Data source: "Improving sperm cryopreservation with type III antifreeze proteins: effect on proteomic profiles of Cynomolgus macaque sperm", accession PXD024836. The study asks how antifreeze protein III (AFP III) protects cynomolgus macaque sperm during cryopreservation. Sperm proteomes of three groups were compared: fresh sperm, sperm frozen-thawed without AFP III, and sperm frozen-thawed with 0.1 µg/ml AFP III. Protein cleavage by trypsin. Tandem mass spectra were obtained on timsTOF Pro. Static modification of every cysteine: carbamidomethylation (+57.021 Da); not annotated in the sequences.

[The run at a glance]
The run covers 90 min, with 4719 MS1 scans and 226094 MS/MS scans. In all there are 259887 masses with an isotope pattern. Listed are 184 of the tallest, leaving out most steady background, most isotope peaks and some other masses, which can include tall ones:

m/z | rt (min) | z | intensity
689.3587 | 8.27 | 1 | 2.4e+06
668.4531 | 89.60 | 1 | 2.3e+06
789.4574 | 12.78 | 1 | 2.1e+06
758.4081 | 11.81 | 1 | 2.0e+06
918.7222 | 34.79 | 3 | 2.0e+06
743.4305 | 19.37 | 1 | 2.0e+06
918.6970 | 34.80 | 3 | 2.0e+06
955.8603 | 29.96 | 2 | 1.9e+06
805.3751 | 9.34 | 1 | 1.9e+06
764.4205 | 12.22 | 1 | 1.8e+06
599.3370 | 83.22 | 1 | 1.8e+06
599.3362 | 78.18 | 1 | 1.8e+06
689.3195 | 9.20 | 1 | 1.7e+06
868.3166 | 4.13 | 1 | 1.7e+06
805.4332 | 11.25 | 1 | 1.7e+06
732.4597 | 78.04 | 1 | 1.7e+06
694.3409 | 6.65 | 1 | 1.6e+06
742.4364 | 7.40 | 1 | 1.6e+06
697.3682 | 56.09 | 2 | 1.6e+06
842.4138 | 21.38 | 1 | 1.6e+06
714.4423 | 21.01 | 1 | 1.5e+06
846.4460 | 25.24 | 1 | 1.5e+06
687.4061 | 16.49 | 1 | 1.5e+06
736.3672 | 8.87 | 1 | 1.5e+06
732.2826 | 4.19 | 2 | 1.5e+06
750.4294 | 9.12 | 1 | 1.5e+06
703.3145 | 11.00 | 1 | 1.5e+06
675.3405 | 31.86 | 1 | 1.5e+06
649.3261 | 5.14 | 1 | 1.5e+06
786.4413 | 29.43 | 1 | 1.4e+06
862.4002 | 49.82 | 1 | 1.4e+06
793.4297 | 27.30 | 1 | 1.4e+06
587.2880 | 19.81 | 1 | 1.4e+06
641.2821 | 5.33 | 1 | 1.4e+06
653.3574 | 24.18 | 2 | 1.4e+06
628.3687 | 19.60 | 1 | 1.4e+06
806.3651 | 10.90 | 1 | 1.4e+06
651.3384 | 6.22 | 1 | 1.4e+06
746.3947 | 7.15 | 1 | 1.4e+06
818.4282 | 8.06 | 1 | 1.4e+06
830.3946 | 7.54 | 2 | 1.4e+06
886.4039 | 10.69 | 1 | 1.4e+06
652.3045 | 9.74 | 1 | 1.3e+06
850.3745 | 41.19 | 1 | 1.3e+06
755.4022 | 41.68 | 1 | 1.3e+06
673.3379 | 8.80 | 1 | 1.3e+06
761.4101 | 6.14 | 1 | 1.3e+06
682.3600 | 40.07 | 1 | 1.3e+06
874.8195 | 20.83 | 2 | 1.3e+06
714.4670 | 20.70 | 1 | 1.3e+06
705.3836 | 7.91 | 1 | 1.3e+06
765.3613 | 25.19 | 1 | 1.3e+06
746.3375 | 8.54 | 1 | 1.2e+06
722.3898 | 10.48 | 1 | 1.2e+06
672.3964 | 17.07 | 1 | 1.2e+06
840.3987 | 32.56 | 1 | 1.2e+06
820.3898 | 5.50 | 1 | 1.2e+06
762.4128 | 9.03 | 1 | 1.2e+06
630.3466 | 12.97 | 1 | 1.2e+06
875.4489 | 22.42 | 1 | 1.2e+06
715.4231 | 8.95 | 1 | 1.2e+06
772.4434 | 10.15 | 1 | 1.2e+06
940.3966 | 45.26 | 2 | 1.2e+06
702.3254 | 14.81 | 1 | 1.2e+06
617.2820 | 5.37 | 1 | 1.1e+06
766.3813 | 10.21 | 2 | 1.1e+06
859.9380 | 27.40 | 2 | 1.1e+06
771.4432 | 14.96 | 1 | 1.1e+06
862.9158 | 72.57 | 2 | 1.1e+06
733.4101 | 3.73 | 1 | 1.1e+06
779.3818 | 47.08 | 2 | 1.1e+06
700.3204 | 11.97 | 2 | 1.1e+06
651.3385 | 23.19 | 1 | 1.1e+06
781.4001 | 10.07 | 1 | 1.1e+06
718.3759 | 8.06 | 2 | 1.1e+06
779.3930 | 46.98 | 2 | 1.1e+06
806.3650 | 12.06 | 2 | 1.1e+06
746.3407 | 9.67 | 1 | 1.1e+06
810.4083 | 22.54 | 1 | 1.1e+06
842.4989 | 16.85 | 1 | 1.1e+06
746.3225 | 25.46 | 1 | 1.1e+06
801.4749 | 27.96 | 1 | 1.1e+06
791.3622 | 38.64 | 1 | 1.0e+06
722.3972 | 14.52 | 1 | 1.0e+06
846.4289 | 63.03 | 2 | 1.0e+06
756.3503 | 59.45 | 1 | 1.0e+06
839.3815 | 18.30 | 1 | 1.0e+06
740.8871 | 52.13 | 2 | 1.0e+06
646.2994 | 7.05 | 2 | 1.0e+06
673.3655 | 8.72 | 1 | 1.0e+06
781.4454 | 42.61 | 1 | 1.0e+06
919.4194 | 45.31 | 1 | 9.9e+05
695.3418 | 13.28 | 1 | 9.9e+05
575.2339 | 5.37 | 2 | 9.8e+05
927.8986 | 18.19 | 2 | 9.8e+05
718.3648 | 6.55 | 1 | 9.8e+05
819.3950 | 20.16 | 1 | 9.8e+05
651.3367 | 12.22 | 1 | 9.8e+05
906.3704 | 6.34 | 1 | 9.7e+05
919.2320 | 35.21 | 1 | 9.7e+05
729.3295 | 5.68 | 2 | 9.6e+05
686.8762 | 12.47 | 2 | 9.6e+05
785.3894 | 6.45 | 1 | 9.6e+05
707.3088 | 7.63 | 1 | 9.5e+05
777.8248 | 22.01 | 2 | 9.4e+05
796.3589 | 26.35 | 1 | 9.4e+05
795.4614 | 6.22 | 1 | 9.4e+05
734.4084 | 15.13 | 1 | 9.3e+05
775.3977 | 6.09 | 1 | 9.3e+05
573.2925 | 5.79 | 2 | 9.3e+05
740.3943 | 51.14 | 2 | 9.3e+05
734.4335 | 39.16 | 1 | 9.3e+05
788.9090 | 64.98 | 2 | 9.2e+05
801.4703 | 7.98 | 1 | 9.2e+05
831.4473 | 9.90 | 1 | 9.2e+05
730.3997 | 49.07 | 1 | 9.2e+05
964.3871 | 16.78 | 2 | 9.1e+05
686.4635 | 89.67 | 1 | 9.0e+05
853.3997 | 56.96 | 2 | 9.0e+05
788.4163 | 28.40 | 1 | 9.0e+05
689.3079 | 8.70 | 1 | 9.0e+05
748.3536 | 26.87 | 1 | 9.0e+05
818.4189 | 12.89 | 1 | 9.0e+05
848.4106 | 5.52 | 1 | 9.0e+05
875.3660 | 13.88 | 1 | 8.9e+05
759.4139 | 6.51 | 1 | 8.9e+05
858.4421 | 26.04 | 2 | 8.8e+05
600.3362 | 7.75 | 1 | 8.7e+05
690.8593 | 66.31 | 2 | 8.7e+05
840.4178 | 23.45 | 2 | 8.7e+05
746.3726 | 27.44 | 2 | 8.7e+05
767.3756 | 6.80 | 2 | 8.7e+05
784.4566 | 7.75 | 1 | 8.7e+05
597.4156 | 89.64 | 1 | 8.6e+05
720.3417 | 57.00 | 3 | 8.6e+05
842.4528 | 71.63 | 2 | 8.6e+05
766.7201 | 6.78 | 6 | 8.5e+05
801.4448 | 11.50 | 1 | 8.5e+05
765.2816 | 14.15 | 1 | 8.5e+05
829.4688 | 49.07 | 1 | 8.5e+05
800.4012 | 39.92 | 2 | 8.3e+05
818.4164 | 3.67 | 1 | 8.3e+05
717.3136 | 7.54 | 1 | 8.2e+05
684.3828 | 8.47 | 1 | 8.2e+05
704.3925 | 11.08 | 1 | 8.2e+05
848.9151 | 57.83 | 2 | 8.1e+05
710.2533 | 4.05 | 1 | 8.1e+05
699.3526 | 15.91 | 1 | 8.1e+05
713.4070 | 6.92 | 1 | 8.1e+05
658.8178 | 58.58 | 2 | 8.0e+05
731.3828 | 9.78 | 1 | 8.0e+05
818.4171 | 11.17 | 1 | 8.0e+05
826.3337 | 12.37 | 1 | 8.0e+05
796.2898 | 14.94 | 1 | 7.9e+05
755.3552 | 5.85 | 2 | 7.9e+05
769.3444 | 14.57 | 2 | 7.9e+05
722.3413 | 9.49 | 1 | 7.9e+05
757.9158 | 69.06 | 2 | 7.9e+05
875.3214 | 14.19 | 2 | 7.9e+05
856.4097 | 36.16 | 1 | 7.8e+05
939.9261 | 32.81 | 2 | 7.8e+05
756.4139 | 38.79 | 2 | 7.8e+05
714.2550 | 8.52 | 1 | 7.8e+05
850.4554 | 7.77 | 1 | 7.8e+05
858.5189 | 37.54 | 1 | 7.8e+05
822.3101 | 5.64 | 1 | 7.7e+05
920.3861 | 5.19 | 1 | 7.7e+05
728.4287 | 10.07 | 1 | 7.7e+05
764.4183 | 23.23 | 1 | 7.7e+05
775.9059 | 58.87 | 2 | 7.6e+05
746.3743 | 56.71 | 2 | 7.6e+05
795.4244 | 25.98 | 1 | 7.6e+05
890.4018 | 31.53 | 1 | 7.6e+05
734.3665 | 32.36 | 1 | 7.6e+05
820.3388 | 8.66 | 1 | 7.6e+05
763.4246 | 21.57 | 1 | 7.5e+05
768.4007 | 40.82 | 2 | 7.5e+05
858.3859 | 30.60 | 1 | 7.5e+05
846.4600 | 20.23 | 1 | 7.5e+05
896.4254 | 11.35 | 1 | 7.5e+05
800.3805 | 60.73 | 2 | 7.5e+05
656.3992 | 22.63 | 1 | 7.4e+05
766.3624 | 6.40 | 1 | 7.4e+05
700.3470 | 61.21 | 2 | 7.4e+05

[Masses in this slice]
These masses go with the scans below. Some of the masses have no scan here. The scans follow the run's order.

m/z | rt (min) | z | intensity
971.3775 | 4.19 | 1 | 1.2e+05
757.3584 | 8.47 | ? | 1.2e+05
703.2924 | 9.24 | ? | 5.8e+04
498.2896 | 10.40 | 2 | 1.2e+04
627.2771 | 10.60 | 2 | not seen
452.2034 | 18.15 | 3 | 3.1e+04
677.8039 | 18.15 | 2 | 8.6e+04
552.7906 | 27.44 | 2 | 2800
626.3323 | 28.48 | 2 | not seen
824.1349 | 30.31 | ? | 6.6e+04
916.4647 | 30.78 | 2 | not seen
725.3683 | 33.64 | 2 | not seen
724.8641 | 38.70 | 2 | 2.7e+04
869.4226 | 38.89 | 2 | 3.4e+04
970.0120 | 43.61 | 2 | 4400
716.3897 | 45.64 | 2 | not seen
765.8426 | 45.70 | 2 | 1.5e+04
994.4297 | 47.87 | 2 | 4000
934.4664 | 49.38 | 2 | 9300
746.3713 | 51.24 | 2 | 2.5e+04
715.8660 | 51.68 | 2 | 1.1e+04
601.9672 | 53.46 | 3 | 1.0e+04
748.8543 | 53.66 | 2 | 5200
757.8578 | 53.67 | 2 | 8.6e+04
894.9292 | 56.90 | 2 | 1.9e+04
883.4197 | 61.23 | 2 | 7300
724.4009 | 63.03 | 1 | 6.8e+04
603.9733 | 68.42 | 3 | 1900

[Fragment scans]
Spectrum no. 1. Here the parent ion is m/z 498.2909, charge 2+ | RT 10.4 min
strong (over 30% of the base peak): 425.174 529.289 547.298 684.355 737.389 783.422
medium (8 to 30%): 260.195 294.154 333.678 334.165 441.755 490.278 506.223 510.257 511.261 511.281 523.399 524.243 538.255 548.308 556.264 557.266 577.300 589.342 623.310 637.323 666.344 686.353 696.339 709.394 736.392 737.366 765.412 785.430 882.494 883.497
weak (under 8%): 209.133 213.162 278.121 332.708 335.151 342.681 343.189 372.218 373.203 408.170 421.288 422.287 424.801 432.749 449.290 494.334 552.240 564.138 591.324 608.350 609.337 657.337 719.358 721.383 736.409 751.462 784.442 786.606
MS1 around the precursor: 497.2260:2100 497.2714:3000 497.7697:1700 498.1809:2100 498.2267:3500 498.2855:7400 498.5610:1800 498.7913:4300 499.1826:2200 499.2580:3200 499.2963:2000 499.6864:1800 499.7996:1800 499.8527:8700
First choice: IVVHGTELK [confident]
Matched peaks: {"b2": 213.162, "y2": 260.195, "int(VHG)": 294.154, "y6-18(2+)": 333.678, "y6-17(2+)": 334.165, "y6(2+)": 342.681, "y3-17": 372.218, "a4": 421.288, "int(HGTE)": 425.174, "y8-18(2+)": 432.749, "y8(2+)": 441.755, "b4": 449.290, "y4": 490.278, "y5-18": 529.289, "y5": 547.298, "b6-18": 589.342, "y6-18": 666.344, "y6": 684.355, "b7": 736.392, "y7-18": 765.412, "y7": 783.422, "y8": 882.494}

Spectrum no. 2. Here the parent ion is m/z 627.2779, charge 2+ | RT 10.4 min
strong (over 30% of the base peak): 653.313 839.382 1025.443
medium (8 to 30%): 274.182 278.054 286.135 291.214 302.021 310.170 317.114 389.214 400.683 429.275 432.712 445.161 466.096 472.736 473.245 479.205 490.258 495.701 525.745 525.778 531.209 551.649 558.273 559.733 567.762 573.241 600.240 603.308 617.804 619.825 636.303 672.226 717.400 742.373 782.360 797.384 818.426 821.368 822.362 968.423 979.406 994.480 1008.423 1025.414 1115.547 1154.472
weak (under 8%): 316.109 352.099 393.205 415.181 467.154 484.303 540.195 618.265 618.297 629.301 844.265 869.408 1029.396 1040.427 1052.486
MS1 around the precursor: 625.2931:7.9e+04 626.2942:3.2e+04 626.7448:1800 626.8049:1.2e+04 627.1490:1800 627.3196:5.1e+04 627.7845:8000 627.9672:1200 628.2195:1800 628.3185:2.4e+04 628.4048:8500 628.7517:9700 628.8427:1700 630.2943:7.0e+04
First choice: VEGEGEYTDVR [confident]
Matched peaks: {"y2": 274.182, "b3": 286.135, "int(EGE)": 316.109, "y3": 389.214, "b4": 415.181, "y4": 490.258, "parent-18(2+)": 618.265, "y5-17": 636.303, "y5": 653.313, "y6": 782.360, "y7-18": 821.368, "y7-17": 822.362, "y7": 839.382, "y8": 968.423, "y9-17": 1008.423, "y9": 1025.443, "y10": 1154.472}

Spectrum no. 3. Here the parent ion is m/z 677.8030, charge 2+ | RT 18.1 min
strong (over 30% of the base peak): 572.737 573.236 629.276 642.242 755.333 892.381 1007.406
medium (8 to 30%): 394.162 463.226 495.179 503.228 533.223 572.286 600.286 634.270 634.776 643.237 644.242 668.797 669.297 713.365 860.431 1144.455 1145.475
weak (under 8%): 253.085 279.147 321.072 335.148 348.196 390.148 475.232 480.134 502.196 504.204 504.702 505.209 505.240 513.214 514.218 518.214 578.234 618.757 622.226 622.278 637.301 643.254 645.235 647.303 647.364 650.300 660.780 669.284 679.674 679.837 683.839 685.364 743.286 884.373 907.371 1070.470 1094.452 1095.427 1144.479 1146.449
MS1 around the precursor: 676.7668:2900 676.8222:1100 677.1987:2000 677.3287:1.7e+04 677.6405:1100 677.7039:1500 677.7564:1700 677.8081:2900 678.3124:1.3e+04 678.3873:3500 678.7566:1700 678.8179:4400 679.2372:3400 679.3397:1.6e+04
First choice: PIHDHIFCCR [confident]
Matched peaks: {"y2": 335.148, "b3": 348.196, "int(HDH)": 390.148, "b4": 463.226, "y3": 495.179, "int(IHDH)": 503.228, "y7(2+)": 504.204, "y7(2+)+i": 504.702, "a5": 572.286, "y8(2+)": 572.737, "y8(2+)+i": 573.236, "b5": 600.286, "y9(2+)": 629.276, "y4": 642.242, "parent-18(2+)": 668.797, "parent-17(2+)": 669.297, "b6": 713.365, "y5": 755.333, "b7": 860.431, "y6": 892.381, "y7": 1007.406, "y8": 1144.479}

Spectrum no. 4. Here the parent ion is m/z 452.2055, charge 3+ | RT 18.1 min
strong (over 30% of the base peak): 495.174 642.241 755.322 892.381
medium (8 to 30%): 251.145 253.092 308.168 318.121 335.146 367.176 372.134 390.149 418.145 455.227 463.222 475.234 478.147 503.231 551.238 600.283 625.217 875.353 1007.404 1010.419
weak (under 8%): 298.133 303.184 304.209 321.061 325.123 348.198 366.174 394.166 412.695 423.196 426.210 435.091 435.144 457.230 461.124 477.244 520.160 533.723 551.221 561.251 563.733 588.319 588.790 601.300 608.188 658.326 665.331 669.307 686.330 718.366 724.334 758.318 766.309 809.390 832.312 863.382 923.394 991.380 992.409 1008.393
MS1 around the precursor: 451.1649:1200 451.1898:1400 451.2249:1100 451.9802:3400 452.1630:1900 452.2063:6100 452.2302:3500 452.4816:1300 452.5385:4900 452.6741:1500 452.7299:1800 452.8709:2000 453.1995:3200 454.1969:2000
The same neutral mass as scan 3, in a different charge state and at about the same time. Recurring here: that scan's b4, b5, y2, y3, y4, y5, y6 and y7.
First choice: PIHDHIFCCR [confident]
Matched peaks: {"int(IH)": 251.145, "int(HD)": 253.092, "y2-17": 318.121, "y2": 335.146, "b3": 348.198, "int(IHD)": 366.174, "int(HDH)": 390.149, "b4": 463.222, "y3-17": 478.147, "y3": 495.174, "int(IHDH)": 503.231, "y8-18(2+)": 563.733, "b5": 600.283, "y4-17": 625.217, "y4": 642.241, "y5": 755.322, "y6-17": 875.353, "y6": 892.381, "y7": 1007.404}

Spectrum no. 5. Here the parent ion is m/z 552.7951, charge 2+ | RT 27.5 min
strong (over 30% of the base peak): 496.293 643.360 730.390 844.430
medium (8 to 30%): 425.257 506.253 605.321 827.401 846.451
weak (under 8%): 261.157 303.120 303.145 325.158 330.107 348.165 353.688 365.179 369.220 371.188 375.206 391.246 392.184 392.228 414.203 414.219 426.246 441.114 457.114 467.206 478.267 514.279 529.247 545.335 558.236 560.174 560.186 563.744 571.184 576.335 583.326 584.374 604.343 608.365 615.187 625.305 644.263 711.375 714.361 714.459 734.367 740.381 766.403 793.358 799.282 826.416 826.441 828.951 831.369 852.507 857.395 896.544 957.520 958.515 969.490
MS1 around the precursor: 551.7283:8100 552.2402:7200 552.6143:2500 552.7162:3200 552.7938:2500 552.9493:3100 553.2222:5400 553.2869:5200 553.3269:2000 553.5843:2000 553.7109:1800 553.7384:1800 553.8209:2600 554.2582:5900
First choice: FLNSFAHLR [confident]
Matched peaks: {"b2": 261.157, "y7-17(2+)": 414.203, "y3": 425.257, "y4": 496.293, "y5": 643.360, "y6": 730.390, "y7-18": 826.416, "y7-17": 827.401, "y7": 844.430, "y8": 957.520}

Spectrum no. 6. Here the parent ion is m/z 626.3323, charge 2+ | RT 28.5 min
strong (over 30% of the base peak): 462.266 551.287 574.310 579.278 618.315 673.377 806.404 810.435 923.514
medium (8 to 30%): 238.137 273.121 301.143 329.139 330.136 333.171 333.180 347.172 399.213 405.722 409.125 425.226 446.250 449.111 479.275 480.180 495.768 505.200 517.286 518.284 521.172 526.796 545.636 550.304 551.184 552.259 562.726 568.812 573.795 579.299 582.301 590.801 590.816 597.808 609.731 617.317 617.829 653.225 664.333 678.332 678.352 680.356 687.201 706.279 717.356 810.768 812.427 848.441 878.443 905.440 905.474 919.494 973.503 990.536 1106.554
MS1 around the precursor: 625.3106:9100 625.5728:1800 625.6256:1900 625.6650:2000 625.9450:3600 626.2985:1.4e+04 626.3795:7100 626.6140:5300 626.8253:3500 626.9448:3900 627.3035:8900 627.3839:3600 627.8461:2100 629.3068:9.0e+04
First choice: AEQLHVQLADK [confident]
Matched peaks: {"a3": 301.143, "b3": 329.139, "y3": 333.180, "y7(2+)": 405.722, "y4": 446.250, "y8(2+)": 462.266, "b9(2+)": 495.768, "y9-18(2+)": 517.286, "a5": 551.287, "y5": 574.310, "b5": 579.299, "y10-17(2+)": 582.301, "y10(2+)": 590.816, "parent-18(2+)": 617.317, "parent-17(2+)": 617.829, "y6": 673.377, "b6": 678.352, "b7": 806.404, "y7": 810.435, "b8": 919.494, "y8": 923.514, "b9-17": 973.503, "b9": 990.536}

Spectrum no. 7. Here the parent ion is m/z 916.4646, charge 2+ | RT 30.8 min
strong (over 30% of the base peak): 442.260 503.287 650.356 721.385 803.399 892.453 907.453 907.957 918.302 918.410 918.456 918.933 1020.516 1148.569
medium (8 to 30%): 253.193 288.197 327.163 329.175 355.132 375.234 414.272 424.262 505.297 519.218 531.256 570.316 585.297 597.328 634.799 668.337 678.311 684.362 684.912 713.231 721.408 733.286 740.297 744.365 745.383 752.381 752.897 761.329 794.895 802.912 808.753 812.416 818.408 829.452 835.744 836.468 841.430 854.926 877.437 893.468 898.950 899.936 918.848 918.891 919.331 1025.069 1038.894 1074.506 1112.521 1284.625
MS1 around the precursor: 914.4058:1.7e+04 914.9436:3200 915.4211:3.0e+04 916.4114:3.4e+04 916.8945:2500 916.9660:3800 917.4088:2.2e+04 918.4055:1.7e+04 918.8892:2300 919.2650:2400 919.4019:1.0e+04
First choice: LNTLQNQQGNAFQSLR [confident]
Matched peaks: {"y2": 288.197, "b3": 329.175, "y3": 375.234, "b4": 442.260, "y4": 503.287, "b5": 570.316, "y5": 650.356, "b6": 684.362, "y6": 721.408, "y13(2+)": 752.381, "y14(2+)": 802.912, "b7": 812.416, "y7-17": 818.408, "y8": 892.453, "parent-18(2+)": 907.453, "parent-17(2+)": 907.957, "y9": 1020.516, "y10": 1148.569}

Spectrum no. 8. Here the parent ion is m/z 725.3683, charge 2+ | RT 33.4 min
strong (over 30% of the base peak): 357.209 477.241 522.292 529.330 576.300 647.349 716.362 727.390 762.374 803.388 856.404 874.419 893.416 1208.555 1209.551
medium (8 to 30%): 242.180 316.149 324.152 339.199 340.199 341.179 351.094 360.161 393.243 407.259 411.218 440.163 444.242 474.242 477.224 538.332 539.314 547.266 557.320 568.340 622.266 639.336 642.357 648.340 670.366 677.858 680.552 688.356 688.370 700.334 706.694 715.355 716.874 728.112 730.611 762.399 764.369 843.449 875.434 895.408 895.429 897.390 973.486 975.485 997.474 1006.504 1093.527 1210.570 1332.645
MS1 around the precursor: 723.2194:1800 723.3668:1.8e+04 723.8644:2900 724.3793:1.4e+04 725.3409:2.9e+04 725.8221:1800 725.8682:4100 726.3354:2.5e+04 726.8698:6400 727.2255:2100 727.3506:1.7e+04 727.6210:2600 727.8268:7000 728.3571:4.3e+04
First choice: KIDSLMN(deam)AVGCLK [confident]
Matched peaks: {"b2": 242.180, "int(IDS)": 316.149, "b3-18": 339.199, "b3": 357.209, "b4": 444.242, "y4": 477.241, "a5": 529.330, "b5-18": 539.314, "y10(2+)": 547.266, "b5": 557.320, "y5": 576.300, "y6": 647.349, "b6-18": 670.366, "b6": 688.370, "parent-18(2+)": 716.362, "y7": 762.374, "b7": 803.388, "b8-18": 856.404, "b8": 874.419, "y8": 893.416, "b9": 973.486, "y9": 1006.504, "y10": 1093.527, "y11": 1208.555, "y11+i": 1209.551}

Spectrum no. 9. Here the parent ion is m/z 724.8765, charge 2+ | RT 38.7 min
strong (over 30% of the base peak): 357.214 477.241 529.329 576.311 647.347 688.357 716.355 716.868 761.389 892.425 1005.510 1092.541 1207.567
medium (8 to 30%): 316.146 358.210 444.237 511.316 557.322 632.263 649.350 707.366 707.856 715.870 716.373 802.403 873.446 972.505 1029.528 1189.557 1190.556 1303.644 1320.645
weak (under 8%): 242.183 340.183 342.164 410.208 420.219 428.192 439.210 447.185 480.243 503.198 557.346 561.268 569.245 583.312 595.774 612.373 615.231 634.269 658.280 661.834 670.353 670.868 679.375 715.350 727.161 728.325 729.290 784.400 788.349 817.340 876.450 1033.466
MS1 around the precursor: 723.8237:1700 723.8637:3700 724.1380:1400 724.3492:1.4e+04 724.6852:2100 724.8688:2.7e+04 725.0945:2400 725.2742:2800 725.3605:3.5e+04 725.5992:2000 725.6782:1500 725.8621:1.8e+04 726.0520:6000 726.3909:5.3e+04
Against scan 8, the neutral mass is about 0.98 Da lighter. The peaks in common include scan 8's b2, b4, b5, b6, y4, y5 and y6. Moved by the same mass: scan 8's b7 to 802.403, b8 to 873.446, b9 to 972.505, y7 to 761.389, y8 to 892.425.
First choice: KIDSLMNAVGCLK [confident]
Matched peaks: {"b2": 242.183, "int(IDS)": 316.146, "b3-17": 340.183, "y3": 420.219, "b4": 444.237, "int(DSLM)": 447.185, "y4": 477.241, "a5": 529.329, "b5": 557.322, "y5": 576.311, "y11-17(2+)": 595.774, "y6": 647.347, "b6-18": 670.353, "b6": 688.357, "parent-18(2+)": 715.870, "parent-17(2+)": 716.355, "parent-18(2+)+i": 716.373, "parent-18(2+)+2i": 716.868, "y7": 761.389, "b7-18": 784.400, "b7": 802.403, "b8": 873.446, "y8": 892.425, "b9": 972.505, "y9": 1005.510, "b10": 1029.528, "y10": 1092.541, "b11": 1189.557, "b11+i": 1190.556, "y11": 1207.567, "y12": 1320.645}

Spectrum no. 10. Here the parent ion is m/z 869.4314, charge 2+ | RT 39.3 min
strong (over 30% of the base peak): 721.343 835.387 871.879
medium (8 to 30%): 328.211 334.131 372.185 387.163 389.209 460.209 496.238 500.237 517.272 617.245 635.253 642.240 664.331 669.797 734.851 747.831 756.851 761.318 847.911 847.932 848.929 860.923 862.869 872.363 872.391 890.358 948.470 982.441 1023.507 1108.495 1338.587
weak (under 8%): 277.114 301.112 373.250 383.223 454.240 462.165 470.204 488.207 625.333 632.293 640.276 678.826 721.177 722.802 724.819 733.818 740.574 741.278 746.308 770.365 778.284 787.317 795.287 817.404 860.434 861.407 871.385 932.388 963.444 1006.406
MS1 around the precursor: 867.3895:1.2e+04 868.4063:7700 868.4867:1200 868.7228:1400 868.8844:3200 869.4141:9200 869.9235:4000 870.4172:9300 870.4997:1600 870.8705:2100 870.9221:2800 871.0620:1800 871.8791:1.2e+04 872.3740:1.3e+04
First choice: ILTGCK(carb)NMLFQQNK [unlikely]; alternatively (carb)-ILTGCKNMLFQQNK [unlikely]
These differ only in where the modification sits.
Matched peaks, assuming the first: {"y3-17": 372.185, "y3": 389.209, "y4-17": 500.237, "y4": 517.272, "y5": 664.331, "y12-17(2+)": 747.831, "parent-18(2+)": 860.434, "parent-17(2+)": 860.923}

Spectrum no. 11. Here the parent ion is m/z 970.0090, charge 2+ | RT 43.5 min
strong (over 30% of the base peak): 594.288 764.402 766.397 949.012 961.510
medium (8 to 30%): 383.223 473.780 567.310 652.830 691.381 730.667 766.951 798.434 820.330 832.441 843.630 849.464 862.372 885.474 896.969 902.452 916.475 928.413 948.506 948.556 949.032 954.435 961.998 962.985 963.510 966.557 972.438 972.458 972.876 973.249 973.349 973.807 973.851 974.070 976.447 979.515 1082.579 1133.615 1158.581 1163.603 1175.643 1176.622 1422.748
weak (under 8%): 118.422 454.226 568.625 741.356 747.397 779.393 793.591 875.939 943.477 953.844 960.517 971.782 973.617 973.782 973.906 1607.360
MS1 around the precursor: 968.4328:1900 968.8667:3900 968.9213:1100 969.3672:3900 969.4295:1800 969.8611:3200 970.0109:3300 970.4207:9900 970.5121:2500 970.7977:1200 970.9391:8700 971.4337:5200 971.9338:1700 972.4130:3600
First choice: unknown

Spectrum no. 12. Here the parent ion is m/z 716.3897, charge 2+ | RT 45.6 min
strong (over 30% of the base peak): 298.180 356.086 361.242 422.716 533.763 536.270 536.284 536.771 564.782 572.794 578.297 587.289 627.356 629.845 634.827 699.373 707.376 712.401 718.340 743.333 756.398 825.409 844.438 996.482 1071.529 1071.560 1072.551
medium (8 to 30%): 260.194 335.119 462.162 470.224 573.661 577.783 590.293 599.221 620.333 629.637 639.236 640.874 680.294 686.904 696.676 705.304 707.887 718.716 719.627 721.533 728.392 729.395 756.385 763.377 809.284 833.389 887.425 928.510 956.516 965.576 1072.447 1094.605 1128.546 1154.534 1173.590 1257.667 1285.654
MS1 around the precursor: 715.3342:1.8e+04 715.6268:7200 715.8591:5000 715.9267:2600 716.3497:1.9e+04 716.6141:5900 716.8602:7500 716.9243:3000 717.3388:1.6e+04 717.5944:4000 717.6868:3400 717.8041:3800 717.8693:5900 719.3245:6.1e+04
First choice: PLRPYESLDTLK [confident]
Matched peaks: {"y2": 260.194, "y3": 361.242, "b9(2+)": 536.284, "b10-18(2+)": 577.783, "b5": 627.356, "b11-17(2+)": 634.827, "int(PYESLD)": 705.304, "parent-18(2+)": 707.376, "parent-17(2+)": 707.887, "b6": 756.398, "b7-18": 825.409, "b8": 956.516, "b9": 1071.560, "a11": 1257.667, "b11": 1285.654}

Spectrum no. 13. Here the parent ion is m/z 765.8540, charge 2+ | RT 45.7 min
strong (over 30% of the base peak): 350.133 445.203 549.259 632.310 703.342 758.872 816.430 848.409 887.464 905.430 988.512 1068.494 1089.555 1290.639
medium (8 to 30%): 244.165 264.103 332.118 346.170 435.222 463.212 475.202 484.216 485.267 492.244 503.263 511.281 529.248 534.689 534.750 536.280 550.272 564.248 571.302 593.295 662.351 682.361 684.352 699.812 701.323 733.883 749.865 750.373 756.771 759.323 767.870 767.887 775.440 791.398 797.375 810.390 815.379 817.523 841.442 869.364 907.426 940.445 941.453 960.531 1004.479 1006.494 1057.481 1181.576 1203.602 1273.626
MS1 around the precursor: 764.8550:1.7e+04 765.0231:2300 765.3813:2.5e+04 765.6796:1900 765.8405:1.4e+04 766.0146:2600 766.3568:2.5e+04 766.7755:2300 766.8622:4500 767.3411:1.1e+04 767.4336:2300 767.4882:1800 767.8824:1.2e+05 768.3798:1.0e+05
First choice: DFSIYGGELGPTM(ox)K [confident]
Matched peaks: {"b3-18": 332.118, "b3": 350.133, "a4": 435.222, "b4-18": 445.203, "b4": 463.212, "y5-64": 485.267, "y4": 492.244, "y10(2+)": 534.750, "y5": 549.259, "y6": 662.351, "y7": 791.398, "y8": 848.409, "b8": 869.364, "y9": 905.430, "y10": 1068.494, "y11": 1181.576}

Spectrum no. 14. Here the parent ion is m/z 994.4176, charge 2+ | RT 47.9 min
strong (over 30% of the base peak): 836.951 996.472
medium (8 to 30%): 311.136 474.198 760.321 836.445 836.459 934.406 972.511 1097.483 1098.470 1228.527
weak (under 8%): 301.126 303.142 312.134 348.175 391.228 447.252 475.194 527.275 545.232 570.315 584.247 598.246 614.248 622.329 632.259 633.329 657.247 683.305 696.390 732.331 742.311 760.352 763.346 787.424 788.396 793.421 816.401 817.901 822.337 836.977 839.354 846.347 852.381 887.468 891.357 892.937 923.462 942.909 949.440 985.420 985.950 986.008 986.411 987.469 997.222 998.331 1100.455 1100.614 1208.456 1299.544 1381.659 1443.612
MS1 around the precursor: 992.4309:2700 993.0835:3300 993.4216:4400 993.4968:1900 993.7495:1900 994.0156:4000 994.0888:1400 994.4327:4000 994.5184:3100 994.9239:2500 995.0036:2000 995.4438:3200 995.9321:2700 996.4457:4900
First choice: FYYASGAMYDGEWVSNK [confident]
Matched peaks: {"b2": 311.136, "y4": 447.252, "b3": 474.198, "b4": 545.232, "b5-18": 614.248, "b5": 632.259, "y5": 633.329, "a7": 732.331, "b7-18": 742.311, "b7": 760.321, "y15(2+)": 839.354, "b8": 891.357, "y8": 934.406, "parent-18(2+)": 985.420, "y9": 1097.483, "b11-18": 1208.456, "y10": 1228.527, "y11": 1299.544, "y13": 1443.612}

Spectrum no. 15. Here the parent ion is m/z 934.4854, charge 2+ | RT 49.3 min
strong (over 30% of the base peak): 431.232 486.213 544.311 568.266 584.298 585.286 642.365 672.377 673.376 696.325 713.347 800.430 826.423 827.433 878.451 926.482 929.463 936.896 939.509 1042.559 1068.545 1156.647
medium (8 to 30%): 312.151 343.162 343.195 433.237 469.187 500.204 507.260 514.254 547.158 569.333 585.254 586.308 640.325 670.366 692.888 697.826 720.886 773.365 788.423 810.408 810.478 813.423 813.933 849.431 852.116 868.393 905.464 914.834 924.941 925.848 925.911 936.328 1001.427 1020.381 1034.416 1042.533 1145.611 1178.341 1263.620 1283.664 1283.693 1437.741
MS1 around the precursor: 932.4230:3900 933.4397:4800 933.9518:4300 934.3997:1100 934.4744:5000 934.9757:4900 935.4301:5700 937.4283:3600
First choice: LEQDVQILEQQLQQR [confident]
Matched peaks: {"a3": 343.195, "y3": 431.232, "b4-17": 469.187, "b4": 486.213, "y4": 544.311, "b5-17": 568.266, "b5": 585.286, "y10(2+)": 642.365, "y5": 672.377, "b6-17": 696.325, "b6": 713.347, "y6": 800.430, "y13(2+)": 813.423, "b7": 826.423, "y7": 929.463, "b8": 939.509, "y8": 1042.559, "b9": 1068.545, "y10": 1283.693, "b12": 1437.741}

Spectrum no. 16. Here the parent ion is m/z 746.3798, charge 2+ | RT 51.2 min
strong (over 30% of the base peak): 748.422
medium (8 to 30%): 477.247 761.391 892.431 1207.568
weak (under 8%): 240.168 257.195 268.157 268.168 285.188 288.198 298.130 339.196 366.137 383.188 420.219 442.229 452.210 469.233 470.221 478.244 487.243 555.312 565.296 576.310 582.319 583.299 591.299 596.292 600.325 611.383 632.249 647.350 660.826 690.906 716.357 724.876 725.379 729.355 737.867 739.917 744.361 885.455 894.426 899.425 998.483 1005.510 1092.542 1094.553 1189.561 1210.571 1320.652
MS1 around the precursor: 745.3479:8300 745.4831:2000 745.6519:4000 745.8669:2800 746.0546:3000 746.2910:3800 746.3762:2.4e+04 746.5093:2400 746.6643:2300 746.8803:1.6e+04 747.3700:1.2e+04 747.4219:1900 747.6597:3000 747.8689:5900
Compared with scan 9, this peptide measures about 43.01 Da heavier. The peaks in common include scan 9's y5, y6, y7, y8, y9, y10, y11 and y12. Shifted by that mass: that scan's b2 to 285.188, b4 to 487.243, b5 to 600.325.
First choice: K(carb)IDSLMNAVGCLK [possible]; alternatively (carb)-KIDSLMNAVGCLK [possible]
These differ only in where the modification sits.
Matched peaks, assuming the first: {"a2": 257.195, "b2-17": 268.168, "b2": 285.188, "b3-17": 383.188, "y3": 420.219, "b4-18": 469.233, "b4-17": 470.221, "y4": 477.247, "b4": 487.243, "y5": 576.310, "b5-18": 582.319, "b5-17": 583.299, "b5": 600.325, "y6": 647.350, "y12(2+)": 660.826, "parent-17(2+)": 737.867, "y7-17": 744.361, "y7": 761.391, "y8": 892.431, "b8-17": 899.425, "b9-17": 998.483, "y9": 1005.510, "y10": 1092.542, "y11-18": 1189.561, "y11": 1207.568, "y12": 1320.652}

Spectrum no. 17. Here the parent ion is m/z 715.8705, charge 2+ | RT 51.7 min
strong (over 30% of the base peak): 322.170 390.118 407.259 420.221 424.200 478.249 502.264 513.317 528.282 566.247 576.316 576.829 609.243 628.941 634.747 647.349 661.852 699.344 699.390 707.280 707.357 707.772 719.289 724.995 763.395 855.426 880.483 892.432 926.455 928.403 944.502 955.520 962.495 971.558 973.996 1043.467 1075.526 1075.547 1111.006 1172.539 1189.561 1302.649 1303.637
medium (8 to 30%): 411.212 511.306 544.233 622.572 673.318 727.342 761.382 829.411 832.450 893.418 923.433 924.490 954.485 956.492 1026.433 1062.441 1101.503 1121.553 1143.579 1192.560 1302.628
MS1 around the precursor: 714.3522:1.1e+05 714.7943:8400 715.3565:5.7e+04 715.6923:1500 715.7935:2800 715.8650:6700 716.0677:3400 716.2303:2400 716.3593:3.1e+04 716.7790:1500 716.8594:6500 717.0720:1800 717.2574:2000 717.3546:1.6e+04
Compared with scan 9, the neutral mass is about 18.01 Da lighter. Shared peaks include that scan's y3, y5, y6, y7 and y8. Shifted by that mass: that scan's b8 to 855.426, b9 to 954.485, y11 to 1189.561, y12 to 1302.649.
First choice: KID(-h2o)SLMNAVGCLK [possible]; alternatively KIDS(-h2o)LMNAVGCLK [unlikely]
These differ only in where the modification sits.
Matched peaks, assuming the first: {"b3-17": 322.170, "y3": 420.221, "y5": 576.316, "y6": 647.349, "parent-17(2+)": 707.357, "y7": 761.382, "b8": 855.426, "y8": 892.432, "b9": 954.485, "y10-17": 1075.526, "y11-17": 1172.539, "y11": 1189.561, "y12": 1302.649}

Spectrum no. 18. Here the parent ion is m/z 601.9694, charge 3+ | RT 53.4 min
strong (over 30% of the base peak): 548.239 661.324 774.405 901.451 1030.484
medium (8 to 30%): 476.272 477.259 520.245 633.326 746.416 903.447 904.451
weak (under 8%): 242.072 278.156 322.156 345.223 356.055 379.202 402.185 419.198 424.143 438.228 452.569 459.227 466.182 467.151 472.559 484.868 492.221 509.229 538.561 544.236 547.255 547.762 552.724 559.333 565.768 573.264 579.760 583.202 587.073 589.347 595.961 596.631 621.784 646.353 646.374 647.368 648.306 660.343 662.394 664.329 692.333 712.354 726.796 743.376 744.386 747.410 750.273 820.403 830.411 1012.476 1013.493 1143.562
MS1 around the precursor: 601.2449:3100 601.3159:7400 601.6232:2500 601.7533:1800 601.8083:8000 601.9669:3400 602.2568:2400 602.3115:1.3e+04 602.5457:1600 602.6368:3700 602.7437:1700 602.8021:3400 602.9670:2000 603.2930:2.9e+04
First choice: RFDEILEASD(-h2o)GIMVAR [likely]; alternatively RFDEILEAS(-h2o)DGIMVAR [unlikely]
These differ only in where the modification sits.
Matched peaks, assuming the first: {"b5-18(2+)": 322.156, "y3": 345.223, "b6-17(2+)": 379.202, "b3": 419.198, "y4-17": 459.227, "y4": 476.272, "a4": 520.245, "b4": 548.239, "b10(2+)": 579.760, "y5": 589.347, "parent-18(3+)": 595.961, "a5": 633.326, "y6": 646.374, "b5": 661.324, "y7": 743.376, "a6": 746.416, "b6": 774.405, "y8": 830.411, "y9": 901.451, "b7": 903.447, "b7+i": 904.451, "y10-18": 1012.476, "y10": 1030.484, "y11": 1143.562}

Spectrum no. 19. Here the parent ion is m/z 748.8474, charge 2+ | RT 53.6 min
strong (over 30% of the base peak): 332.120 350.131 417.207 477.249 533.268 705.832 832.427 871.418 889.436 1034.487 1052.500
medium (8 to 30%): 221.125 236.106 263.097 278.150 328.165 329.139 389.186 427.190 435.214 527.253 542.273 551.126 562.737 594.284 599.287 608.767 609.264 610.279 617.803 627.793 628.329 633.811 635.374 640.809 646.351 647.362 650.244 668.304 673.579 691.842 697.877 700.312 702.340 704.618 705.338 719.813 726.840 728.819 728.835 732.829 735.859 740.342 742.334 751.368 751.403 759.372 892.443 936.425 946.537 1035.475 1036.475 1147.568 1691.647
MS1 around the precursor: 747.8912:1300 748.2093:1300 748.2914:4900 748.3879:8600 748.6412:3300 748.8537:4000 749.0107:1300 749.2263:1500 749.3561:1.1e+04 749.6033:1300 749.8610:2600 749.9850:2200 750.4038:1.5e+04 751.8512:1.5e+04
First choice: unidentified

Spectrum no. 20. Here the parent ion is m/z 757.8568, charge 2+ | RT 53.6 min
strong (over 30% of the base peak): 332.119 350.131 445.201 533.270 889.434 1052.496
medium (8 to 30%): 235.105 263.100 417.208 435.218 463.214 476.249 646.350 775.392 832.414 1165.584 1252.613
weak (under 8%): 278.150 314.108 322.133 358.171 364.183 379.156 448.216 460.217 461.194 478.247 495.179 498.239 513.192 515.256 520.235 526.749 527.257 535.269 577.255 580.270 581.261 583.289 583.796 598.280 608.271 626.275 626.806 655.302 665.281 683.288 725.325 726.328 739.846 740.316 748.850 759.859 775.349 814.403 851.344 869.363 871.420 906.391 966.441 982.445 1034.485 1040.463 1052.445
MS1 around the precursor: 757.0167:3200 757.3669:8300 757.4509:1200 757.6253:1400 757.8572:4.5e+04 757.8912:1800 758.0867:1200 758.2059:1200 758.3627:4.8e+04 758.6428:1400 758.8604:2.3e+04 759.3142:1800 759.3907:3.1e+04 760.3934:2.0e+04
Relative to scan 13, this peptide measures about 15.99 Da lighter. Recurring here: scan 13's b3, b4 and b8. Shifted by that mass: scan 13's y4 to 476.249, y5 to 533.270, y6 to 646.350, y7 to 775.392, y8 to 832.414.
First choice: DFSIYGGELGPTMK [confident]
Matched peaks: {"a2": 235.105, "b2": 263.100, "y2": 278.150, "a3": 322.133, "b3-18": 332.119, "b3": 350.131, "int(SIY)": 364.183, "a4": 435.218, "b4-18": 445.201, "b4": 463.214, "y4": 476.249, "y5-18": 515.256, "y10(2+)": 526.749, "y5": 533.270, "y11(2+)": 583.289, "y11(2+)+i": 583.796, "a5": 598.280, "b5-18": 608.271, "b5": 626.275, "y12(2+)": 626.806, "y6": 646.350, "b6-18": 665.281, "b7": 740.316, "parent-18(2+)": 748.850, "y7": 775.392, "y8-18": 814.403, "y8": 832.414, "b8-18": 851.344, "b8": 869.363, "y9-18": 871.420, "y9": 889.434, "b9": 982.445, "y10-18": 1034.485, "y10": 1052.496, "y11": 1165.584, "y12": 1252.613}

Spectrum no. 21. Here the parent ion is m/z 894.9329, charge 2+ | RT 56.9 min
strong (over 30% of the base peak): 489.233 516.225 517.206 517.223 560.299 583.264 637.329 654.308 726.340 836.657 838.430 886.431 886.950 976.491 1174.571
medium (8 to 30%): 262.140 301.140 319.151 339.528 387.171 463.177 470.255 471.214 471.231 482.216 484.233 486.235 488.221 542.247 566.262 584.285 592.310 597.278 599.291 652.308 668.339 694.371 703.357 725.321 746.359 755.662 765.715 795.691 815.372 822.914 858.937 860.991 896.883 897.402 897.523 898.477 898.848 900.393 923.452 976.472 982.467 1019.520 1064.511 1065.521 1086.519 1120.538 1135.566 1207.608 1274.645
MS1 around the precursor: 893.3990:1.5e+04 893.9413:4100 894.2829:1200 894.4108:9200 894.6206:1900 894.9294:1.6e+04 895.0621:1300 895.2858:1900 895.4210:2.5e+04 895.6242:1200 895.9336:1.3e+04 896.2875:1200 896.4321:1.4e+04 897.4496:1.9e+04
First choice: GLESEVAQHLAATYGDK [possible]
Matched peaks: {"y2": 262.140, "y4": 482.216, "b5": 516.225, "y5": 583.264, "b6-18": 597.278, "y12(2+)": 637.329, "y6": 654.308, "y8": 838.430, "parent-17(2+)": 886.431, "b10": 1064.511, "b10+i": 1065.521, "y10-17": 1086.519, "b11": 1135.566, "y11": 1174.571}

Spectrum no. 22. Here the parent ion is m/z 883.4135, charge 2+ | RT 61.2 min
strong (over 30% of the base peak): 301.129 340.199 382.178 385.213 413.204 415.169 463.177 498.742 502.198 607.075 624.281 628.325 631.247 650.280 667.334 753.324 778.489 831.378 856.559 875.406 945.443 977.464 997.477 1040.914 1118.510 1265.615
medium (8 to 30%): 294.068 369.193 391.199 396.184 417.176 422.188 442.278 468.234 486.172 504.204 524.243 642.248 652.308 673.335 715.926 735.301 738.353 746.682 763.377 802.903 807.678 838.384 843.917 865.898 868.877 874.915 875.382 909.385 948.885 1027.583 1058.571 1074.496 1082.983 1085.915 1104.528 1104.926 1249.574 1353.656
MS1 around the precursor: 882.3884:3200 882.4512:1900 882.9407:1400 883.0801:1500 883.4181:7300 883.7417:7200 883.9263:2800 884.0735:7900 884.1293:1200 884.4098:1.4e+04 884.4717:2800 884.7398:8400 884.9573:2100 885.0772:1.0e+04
First choice: NWNSPVASFIMESQR [probable]
Matched peaks: {"b2": 301.129, "b3": 415.169, "b4": 502.198, "y5": 650.280, "y12-18(2+)": 667.334, "y6": 763.377, "b8-18": 838.384, "parent-17(2+)": 874.915, "y8": 997.477}

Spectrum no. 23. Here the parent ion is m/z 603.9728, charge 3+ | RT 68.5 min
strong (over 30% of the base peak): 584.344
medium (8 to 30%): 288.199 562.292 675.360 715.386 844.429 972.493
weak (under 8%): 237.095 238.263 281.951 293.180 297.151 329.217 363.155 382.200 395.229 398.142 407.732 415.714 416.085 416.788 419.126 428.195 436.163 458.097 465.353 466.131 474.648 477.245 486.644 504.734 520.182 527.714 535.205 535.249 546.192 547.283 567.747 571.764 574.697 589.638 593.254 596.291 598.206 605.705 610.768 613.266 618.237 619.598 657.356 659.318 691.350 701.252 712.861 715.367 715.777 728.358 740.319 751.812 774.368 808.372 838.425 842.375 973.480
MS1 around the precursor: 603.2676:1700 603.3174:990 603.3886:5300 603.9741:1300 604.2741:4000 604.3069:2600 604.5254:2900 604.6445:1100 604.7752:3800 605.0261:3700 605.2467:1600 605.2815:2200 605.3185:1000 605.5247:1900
First choice: LLFSDVYQEMPAQLR [possible]; alternatively LIFSDVYQEMPAQLR [unlikely]
These differ only by I and L, which have the same mass.
Matched peaks, assuming the first: {"y2": 288.199, "int(PAQ)": 297.151, "int(MPAQ)": 428.195, "y5": 584.344, "b6-18": 657.356, "b6": 675.360, "y6": 715.386, "b7": 838.425, "y7": 844.429, "y8": 972.493}

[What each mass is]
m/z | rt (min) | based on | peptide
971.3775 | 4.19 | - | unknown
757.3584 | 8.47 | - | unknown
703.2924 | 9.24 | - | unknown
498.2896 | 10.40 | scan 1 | IVVHGTELK
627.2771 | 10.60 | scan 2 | VEGEGEYTDVR
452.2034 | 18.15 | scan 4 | PIHDHIFCCR
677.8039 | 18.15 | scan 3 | PIHDHIFCCR
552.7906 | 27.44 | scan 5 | FLNSFAHLR
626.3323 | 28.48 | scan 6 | AEQLHVQLADK
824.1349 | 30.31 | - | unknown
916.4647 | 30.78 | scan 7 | LNTLQNQQGNAFQSLR
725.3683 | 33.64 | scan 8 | KIDSLMN(deam)AVGCLK
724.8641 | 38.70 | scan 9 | KIDSLMNAVGCLK
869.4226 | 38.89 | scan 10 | ILTGCK(carb)NMLFQQNK (only a guess)
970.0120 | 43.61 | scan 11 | unknown
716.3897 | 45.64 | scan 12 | PLRPYESLDTLK
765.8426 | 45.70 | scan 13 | DFSIYGGELGPTM(ox)K
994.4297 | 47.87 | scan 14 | FYYASGAMYDGEWVSNK
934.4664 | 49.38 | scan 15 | LEQDVQILEQQLQQR
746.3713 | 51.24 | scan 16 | K(carb)IDSLMNAVGCLK (site uncertain)
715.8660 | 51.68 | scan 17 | KID(-h2o)SLMNAVGCLK (site uncertain)
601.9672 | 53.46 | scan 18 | RFDEILEASD(-h2o)GIMVAR (site uncertain)
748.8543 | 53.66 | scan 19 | unknown
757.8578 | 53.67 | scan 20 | DFSIYGGELGPTMK
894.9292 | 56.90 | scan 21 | GLESEVAQHLAATYGDK (uncertain)
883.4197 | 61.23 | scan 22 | NWNSPVASFIMESQR
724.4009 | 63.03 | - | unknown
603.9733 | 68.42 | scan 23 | LLFSDVYQEMPAQLR (I or L uncertain)